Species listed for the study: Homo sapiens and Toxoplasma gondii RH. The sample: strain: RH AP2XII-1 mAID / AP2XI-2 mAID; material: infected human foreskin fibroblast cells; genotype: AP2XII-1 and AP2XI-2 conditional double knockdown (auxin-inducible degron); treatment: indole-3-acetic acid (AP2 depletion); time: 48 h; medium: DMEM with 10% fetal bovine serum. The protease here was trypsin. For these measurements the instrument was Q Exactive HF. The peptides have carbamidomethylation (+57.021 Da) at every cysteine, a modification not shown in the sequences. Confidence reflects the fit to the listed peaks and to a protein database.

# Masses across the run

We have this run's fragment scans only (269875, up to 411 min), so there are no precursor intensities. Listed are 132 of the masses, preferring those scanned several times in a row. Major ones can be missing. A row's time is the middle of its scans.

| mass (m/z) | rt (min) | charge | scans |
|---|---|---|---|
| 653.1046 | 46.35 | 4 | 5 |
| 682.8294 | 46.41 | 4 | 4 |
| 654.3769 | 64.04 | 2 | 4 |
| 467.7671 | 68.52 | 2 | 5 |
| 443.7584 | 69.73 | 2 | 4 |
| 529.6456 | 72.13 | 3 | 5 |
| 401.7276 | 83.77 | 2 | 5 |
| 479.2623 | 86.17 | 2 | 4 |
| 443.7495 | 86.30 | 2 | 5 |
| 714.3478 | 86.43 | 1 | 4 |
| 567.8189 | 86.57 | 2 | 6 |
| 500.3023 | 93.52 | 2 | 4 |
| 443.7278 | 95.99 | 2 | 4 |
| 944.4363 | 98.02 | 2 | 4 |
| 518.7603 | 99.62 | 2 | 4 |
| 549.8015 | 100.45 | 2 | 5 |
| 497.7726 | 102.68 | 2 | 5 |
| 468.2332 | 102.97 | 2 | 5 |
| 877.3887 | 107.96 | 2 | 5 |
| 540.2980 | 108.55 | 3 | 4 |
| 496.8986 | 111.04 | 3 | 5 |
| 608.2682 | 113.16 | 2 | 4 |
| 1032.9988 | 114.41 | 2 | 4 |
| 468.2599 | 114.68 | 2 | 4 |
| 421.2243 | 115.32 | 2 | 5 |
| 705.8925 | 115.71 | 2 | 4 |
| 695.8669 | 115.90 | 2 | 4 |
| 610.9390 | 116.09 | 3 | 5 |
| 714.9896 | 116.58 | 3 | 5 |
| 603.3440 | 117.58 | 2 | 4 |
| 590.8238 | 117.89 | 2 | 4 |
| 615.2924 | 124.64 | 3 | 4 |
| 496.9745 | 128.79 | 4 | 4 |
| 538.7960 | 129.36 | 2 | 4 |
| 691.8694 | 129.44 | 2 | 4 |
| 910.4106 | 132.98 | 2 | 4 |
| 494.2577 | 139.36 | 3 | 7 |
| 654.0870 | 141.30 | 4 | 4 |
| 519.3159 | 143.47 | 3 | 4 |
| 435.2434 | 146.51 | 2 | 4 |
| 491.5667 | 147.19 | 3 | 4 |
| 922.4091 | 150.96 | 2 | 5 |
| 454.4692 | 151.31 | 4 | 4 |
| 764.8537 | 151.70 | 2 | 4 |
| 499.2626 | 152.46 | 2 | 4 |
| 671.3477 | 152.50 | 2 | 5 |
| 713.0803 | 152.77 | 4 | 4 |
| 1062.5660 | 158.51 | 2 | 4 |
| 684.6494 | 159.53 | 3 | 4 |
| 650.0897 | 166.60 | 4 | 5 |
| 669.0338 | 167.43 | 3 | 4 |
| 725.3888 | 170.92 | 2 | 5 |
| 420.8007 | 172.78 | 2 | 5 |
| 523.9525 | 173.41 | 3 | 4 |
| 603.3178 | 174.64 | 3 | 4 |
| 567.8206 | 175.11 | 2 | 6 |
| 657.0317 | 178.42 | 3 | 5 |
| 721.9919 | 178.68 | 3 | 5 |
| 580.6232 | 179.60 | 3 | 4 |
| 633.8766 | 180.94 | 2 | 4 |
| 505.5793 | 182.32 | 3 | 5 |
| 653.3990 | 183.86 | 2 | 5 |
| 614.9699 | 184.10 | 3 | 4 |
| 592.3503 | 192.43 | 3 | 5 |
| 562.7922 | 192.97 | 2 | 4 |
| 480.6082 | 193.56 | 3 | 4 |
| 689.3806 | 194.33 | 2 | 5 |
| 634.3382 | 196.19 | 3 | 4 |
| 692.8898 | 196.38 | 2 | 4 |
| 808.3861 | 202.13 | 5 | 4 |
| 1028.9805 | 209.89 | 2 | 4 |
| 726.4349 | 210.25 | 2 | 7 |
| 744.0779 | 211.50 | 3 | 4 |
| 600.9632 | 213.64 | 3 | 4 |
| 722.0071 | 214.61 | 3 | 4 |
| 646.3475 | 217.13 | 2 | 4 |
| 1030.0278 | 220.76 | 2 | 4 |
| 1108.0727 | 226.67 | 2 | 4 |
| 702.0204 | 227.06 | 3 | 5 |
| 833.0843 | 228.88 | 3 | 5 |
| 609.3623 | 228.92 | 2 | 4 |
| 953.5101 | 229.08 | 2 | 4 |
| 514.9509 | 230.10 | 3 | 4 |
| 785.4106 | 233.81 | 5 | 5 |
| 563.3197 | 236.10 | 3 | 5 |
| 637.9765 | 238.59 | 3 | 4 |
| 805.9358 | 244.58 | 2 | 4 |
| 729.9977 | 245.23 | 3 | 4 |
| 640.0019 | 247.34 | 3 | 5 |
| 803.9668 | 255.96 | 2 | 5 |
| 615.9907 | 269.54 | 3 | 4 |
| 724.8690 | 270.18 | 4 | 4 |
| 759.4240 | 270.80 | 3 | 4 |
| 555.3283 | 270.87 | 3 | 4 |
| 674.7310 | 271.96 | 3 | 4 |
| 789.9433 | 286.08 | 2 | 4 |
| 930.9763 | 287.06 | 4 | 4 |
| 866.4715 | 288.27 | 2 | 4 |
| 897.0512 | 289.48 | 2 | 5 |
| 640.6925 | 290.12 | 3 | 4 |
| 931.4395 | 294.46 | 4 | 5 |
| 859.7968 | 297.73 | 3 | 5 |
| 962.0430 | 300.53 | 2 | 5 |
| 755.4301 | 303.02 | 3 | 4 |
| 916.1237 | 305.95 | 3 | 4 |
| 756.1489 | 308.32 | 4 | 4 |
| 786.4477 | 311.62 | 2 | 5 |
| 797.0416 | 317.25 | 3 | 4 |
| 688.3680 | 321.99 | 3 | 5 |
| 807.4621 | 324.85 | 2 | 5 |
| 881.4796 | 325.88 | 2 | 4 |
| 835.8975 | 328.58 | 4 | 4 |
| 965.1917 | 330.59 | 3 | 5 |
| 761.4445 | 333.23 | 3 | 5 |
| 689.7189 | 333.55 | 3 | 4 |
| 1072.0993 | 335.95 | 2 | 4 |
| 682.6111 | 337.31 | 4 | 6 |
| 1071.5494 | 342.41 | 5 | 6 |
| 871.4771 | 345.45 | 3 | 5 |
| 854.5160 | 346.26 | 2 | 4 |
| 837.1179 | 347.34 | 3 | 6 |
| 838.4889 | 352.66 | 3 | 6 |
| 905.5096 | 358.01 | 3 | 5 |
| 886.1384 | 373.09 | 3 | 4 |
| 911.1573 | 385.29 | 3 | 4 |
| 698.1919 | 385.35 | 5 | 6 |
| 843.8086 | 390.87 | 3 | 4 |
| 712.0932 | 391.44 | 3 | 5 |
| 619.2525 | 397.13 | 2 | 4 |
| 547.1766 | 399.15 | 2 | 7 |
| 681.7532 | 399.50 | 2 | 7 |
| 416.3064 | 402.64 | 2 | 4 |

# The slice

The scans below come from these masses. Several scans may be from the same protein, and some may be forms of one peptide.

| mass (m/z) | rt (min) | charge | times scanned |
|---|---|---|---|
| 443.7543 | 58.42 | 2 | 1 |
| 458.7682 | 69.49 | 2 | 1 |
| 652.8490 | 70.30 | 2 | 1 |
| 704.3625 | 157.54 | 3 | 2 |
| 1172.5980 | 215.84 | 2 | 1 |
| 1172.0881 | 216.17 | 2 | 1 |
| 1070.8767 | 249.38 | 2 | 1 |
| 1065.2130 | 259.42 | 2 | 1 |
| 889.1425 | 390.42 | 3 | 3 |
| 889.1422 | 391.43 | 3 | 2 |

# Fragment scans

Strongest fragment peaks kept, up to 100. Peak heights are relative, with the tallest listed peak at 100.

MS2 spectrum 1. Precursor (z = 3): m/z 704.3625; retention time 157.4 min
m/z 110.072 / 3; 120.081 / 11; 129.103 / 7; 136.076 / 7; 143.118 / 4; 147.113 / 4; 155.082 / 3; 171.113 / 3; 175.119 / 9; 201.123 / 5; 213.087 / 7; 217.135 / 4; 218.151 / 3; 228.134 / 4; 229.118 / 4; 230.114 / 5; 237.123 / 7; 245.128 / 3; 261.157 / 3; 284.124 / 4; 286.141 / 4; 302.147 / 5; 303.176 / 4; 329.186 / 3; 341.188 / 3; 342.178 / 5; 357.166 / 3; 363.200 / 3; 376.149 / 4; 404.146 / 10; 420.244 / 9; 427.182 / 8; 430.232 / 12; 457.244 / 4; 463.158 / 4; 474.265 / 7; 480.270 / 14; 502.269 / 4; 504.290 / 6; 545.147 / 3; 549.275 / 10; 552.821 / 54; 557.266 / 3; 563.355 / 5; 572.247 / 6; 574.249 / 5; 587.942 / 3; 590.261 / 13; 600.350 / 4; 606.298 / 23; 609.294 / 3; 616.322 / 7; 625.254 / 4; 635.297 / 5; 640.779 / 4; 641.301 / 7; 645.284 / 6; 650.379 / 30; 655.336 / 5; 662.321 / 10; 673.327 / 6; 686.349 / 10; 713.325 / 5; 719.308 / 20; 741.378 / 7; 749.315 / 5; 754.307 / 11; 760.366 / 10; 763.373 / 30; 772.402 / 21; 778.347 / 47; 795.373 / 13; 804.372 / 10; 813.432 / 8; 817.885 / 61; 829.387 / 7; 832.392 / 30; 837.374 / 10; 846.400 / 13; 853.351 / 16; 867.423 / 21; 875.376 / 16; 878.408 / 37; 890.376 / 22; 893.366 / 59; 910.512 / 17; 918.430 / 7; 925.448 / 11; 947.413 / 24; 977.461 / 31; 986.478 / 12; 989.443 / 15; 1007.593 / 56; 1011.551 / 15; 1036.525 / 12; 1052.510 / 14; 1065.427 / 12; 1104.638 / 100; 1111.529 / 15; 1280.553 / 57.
Plausible peptides: {"VGNASYGDGSVPPFLGLPHAR": 0.90}
Fragment assignments: imm(H) 110.072, imm(F) 120.081, a2 129.103, imm(Y) 136.076, y1 175.119, b4 342.178, y4 480.270, y9^2 504.290, y10^2 552.821, y6 650.379, b10-H2O 890.376, b11-H2O 989.443, y9 1007.593, y10 1104.638

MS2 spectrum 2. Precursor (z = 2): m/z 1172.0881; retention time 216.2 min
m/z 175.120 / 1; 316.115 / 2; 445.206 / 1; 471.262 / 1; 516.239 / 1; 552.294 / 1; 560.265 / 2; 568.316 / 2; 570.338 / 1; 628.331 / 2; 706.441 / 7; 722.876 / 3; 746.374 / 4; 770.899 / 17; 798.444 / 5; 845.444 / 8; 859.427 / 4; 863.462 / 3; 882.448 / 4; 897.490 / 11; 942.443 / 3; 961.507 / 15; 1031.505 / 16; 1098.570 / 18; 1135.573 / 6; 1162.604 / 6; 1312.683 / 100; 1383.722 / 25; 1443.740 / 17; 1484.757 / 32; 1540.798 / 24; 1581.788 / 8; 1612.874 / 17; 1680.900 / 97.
Plausible peptides: {"FSLDEAPVTAPAIADVSNEIQR": 0.90}
Fragment assignments: y1 175.120, internal DEA 316.115, b4-H2O 445.206, y6 746.374, y7 845.444, b8 859.427, b9-H2O 942.443, b10 1031.505, y21^2 1098.570, b13 1312.683, b14 1383.722, y14 1484.757, y16 1680.900

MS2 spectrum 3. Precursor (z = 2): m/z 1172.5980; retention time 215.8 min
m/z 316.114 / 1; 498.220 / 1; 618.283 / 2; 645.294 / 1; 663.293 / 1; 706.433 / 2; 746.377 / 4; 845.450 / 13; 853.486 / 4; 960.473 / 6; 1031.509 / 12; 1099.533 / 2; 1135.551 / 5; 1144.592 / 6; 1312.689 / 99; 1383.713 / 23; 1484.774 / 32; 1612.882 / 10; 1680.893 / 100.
Plausible peptides: {"FSLDEAPVTAPAIADVSNEIQR with an M+1 precursor": 0.90}
Fragment assignments: internal DEA 316.114, b6-H2O 645.294, b6 663.293, y6 746.377, y7 845.450, b9 960.473, b10 1031.509, y10 1144.592, b13 1312.689, b14 1383.713, y14 1484.774, y16 1680.893

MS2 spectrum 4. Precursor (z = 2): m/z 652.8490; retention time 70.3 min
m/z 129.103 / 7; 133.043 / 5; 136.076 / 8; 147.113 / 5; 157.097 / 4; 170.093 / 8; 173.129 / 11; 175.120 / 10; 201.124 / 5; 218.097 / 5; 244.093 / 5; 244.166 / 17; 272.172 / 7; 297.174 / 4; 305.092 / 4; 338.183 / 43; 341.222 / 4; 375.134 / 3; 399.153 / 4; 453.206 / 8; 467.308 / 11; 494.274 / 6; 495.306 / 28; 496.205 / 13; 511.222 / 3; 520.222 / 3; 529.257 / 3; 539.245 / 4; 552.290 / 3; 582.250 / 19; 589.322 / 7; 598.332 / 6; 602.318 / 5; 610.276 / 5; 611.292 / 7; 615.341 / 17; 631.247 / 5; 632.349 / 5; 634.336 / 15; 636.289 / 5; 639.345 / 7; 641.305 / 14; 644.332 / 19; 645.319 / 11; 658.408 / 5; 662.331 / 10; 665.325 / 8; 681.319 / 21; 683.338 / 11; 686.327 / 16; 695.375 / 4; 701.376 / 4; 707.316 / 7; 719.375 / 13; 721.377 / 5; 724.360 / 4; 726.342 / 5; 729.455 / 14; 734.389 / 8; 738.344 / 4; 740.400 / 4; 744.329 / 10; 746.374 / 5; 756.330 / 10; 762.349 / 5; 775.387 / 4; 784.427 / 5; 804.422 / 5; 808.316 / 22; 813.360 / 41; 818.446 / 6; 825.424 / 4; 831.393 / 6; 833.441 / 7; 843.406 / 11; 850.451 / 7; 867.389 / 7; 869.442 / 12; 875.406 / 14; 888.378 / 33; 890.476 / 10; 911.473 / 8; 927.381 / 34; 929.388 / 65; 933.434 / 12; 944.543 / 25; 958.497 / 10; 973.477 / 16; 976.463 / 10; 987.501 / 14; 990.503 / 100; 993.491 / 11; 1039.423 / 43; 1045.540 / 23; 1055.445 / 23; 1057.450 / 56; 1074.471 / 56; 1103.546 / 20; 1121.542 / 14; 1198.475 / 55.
Plausible peptides: {"SLCGSAATTLVPK": 0.90}
Fragment assignments: y1-H2O 129.103, imm(C(cam)) 133.043, y1 147.113, a2 173.129, b2 201.124, y2 244.166, parent-NH3^2 644.332, y7 729.455, y10 944.543

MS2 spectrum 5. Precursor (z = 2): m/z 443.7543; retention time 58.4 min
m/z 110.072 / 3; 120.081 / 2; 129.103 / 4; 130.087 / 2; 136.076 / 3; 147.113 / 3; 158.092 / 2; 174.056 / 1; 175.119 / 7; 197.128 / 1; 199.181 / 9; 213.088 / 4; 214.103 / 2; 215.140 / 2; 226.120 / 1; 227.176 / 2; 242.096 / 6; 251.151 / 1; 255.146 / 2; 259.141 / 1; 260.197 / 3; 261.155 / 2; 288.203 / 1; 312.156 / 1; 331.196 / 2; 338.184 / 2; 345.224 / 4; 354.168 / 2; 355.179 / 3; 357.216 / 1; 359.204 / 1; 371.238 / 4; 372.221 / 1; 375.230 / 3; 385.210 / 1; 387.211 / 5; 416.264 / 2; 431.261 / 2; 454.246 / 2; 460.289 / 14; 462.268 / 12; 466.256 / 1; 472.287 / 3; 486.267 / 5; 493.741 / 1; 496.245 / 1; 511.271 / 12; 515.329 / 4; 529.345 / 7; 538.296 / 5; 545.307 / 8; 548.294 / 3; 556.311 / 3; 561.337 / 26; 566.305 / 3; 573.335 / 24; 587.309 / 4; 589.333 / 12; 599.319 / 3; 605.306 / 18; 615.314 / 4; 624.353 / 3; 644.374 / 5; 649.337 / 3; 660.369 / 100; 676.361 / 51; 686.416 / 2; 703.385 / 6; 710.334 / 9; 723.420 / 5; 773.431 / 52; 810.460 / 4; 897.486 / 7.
Plausible peptides: {"IPDVSISR": 0.99}
Fragment assignments: y1-NH3 158.092, y1 175.119, internal PDV 312.156, y7^2 387.211, y4 462.268, y5 561.337, y6 676.361
Probable co-eluting peptide: LLSNSSGHALLGR [z=3] - b2 227.176, y3 345.224, y5 529.345, y8 810.460, y9 897.486

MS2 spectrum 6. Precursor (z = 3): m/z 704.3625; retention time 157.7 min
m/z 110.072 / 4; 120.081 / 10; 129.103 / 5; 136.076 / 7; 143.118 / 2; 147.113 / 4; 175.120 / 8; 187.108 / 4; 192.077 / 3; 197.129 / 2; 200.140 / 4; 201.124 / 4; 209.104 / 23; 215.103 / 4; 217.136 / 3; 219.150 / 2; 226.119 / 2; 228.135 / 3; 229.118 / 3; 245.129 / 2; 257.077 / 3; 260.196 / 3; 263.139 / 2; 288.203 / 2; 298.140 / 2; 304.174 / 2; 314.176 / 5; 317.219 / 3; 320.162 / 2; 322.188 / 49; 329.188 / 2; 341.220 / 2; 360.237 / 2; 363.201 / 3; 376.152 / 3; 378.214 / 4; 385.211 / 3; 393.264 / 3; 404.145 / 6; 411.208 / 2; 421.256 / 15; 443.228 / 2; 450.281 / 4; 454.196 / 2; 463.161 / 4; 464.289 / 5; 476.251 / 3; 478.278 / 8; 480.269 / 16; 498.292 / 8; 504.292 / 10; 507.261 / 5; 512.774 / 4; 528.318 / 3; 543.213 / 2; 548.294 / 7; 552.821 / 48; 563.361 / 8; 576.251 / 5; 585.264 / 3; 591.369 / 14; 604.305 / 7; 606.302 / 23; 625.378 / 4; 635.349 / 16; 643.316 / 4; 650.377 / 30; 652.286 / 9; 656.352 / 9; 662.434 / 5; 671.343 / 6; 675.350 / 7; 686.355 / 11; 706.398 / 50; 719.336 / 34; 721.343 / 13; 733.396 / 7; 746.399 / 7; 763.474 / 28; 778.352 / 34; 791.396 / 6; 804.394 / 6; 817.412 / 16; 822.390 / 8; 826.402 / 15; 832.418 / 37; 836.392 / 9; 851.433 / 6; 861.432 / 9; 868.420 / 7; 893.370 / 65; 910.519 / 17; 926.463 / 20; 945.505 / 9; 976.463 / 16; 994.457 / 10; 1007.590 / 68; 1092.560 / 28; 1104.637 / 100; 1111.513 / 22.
The same precursor as scan 1 and at about the same time. Shared peaks include that scan's y1, y4, y6, y9, y9^2, y10 and y10^2.
Plausible peptides: {"VGNASYGDGSVPPFLGLPHAR": 0.90}
Fragment assignments: imm(H) 110.072, imm(F) 120.081, a2 129.103, imm(Y) 136.076, y1 175.120, y4 480.269, y9^2 504.292, internal PFLGL 528.318, y10^2 552.821, y6 650.377, y20^3 671.343, y8 910.519, y9 1007.590, y10 1104.637

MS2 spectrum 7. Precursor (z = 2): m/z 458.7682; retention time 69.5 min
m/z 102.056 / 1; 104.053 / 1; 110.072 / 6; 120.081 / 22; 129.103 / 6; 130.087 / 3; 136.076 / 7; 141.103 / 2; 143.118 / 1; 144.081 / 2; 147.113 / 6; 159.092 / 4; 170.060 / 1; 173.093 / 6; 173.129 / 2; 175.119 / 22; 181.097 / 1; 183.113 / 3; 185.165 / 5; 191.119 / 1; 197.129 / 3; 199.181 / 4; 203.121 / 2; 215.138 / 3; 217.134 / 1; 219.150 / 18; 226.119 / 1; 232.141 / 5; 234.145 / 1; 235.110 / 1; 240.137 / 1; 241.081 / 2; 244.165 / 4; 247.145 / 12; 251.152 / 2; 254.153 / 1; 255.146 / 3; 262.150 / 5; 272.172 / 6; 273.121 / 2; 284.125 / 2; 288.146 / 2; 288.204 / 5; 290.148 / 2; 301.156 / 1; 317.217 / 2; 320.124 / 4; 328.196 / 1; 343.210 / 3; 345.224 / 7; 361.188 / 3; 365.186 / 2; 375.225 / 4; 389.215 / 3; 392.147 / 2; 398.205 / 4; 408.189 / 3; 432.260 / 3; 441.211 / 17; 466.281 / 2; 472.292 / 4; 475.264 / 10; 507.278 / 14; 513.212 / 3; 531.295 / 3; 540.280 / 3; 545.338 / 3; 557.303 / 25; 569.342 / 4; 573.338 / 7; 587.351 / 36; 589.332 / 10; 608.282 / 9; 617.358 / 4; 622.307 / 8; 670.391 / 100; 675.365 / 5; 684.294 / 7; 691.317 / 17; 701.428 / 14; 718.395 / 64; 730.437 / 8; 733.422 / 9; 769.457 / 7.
Plausible peptides: {"FVIVPADR": 0.99}
Fragment assignments: imm(F) 120.081, y1 175.119, a2 219.150, b2 247.145, y2-NH3 273.121, internal PAD 284.125, y2 290.148, y3 361.188, y4-NH3 441.211, y5-NH3 540.280, y5 557.303, y6 670.391, y7 769.457

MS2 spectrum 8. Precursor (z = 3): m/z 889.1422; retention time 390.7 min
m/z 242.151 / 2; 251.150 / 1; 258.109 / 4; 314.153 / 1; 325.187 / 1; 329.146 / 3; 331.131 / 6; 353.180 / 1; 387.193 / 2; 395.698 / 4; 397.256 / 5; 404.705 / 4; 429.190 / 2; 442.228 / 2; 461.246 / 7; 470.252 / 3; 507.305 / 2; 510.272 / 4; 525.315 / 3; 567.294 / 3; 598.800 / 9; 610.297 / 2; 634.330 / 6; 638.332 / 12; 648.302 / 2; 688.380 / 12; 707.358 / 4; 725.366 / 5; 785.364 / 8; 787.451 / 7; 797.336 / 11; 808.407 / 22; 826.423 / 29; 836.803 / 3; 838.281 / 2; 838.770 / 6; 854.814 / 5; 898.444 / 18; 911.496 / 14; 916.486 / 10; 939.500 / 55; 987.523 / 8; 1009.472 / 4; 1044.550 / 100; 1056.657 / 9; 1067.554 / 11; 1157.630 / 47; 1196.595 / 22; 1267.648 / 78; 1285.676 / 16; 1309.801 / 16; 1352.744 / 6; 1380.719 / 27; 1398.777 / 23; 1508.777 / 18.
Plausible peptides: no reliable match

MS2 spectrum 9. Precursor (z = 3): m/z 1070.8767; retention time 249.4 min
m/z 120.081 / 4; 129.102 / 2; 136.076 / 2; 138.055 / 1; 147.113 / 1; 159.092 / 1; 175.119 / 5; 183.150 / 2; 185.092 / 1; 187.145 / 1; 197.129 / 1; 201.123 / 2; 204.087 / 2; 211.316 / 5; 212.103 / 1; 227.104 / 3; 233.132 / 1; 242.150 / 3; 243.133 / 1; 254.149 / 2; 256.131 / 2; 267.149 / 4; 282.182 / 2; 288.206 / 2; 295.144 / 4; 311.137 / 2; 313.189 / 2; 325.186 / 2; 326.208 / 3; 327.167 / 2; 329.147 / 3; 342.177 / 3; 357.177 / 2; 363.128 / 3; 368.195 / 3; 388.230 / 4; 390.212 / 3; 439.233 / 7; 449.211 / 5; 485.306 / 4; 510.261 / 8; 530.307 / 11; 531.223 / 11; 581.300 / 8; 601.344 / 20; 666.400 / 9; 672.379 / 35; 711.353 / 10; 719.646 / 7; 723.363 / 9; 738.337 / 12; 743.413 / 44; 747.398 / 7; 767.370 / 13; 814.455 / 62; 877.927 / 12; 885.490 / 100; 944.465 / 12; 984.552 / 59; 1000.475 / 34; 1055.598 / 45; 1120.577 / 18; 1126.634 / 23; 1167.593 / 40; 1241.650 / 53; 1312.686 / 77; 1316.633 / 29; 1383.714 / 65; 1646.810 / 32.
Plausible peptides: {"ASM[Oxidation]GPAPSTALGSTAPVGNAAAADAAVAAAAAAAAAAR with an M+2 precursor": 0.90}
Fragment assignments: y1 175.119, internal PS 185.092, internal PV 197.129, internal ALG 242.150, internal PVG 254.149, internal APS 256.131, internal AAVA 313.189, internal APVG 325.186, internal AAAD 329.147, internal VGNA 342.177, internal APST 357.177, b4 363.128, internal PVGN 368.195, y4 388.230, internal PVGNA 439.233, y6 530.307, b6 531.223, y7 601.344, y8 672.379, y9 743.413, y10 814.455, y11 885.490, y12 984.552, b11 1000.475, y13 1055.598, y14 1126.634, y15 1241.650, y16 1312.686, b15 1316.633, y17 1383.714

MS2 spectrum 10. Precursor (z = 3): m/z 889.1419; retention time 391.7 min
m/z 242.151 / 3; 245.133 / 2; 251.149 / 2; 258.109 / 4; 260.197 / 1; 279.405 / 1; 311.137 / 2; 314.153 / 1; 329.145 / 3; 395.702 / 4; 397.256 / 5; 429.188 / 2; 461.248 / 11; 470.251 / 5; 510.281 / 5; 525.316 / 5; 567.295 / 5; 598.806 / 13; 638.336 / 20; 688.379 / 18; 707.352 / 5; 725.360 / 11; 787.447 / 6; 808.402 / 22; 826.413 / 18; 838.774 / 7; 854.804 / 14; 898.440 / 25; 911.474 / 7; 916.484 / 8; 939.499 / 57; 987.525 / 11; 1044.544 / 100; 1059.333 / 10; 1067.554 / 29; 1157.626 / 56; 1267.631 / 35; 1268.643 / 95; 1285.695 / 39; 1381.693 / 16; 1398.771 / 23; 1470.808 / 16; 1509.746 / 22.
Plausible peptides: {"LW[Dioxidation]SIVREQNNNKHILQEGDVIK": 0.35, "anything else": 0.65}
Fragment assignments: y2 260.197, b2-H2O 314.153, y12-H2O^2 688.379, b6 787.447, b13^2 826.413, b7 916.484, b15^2 939.499, b8 1044.544, y18^2 1067.554

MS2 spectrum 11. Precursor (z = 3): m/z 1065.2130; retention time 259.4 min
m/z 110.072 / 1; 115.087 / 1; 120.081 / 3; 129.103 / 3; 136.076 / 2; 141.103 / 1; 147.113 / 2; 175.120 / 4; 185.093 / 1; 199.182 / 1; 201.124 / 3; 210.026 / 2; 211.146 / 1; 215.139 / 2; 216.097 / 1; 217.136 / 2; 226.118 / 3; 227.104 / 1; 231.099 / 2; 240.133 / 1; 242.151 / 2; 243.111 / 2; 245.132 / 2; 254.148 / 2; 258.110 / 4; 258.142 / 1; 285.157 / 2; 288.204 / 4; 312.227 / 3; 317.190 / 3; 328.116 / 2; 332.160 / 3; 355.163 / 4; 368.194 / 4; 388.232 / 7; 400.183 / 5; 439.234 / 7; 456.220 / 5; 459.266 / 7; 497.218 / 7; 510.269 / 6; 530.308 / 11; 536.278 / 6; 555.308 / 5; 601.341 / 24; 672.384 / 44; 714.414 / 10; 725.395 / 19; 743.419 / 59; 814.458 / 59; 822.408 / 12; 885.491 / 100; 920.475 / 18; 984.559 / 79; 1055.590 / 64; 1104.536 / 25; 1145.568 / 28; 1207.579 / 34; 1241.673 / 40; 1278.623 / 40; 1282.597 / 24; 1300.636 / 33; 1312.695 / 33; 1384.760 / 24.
Plausible peptides: {"ASMGPAPSTALGSTAPVGNAAAADAAVAAAAAAAAAAR with an M+1 precursor": 0.85, "anything else": 0.15}
Fragment assignments: y1 175.120, internal PS 185.093, internal GPA 226.118, internal ALG 242.151, internal GNA 243.111, internal AAD 258.110, internal AAAA 285.157, y3 317.190, internal PVGN 368.194, y4 388.232, internal PVGNA 439.234, y5 459.266, b6-H2O 497.218, internal PVGNAA 510.269, y6 530.308, y14-NH3^2 555.308, y7 601.341, y8 672.384, y9 743.419, y10 814.458, y11 885.491, y12 984.559, y13 1055.590, y15 1241.673, b15-H2O 1282.597, b15 1300.636, y16 1312.695

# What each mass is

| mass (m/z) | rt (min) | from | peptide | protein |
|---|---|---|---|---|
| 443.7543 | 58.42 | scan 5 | IPDVSISR | FHA domain-containing protein (V4ZCD5) |
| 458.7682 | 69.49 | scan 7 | FVIVPADR | FHA domain-containing protein (V4ZCD5) |
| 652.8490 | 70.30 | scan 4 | SLCGSAATTLVPK | FHA domain-containing protein (V4ZCD5) |
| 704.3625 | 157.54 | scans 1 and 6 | VGNASYGDGSVPPFLGLPHAR | FHA domain-containing protein (V4ZCD5) |
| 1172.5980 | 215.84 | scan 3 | FSLDEAPVTAPAIADVSNEIQR with an M+1 precursor | FHA domain-containing protein (V4ZCD5) |
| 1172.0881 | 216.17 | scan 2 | FSLDEAPVTAPAIADVSNEIQR | FHA domain-containing protein (V4ZCD5) |
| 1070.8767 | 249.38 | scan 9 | ASM[Oxidation]GPAPSTALGSTAPVGNAAAADAAVAAAAAAAAAAR with an M+2 precursor | FHA domain-containing protein (V4ZCD5) |
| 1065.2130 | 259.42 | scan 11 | ASMGPAPSTALGSTAPVGNAAAADAAVAAAAAAAAAAR with an M+1 precursor | FHA domain-containing protein (V4ZCD5) |
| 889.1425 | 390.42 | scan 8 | unlabelled | - |
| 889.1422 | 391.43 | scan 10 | LW[Dioxidation]SIVREQNNNKHILQEGDVIK (only a guess) | FHA domain-containing protein (V4ZCD5), if the peptide is right |

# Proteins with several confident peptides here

- Scans 1, 2, 3, 4, 5, 6, 7, 9 and 11: 6 peptides of FHA domain-containing protein (BN1205_046505, V4ZCD5, Toxoplasma gondii). These scans cover residues 199-219, 429-436, 485-506, 625-662 and 725-745 of its 1042 residues. Scan 10 may belong here too.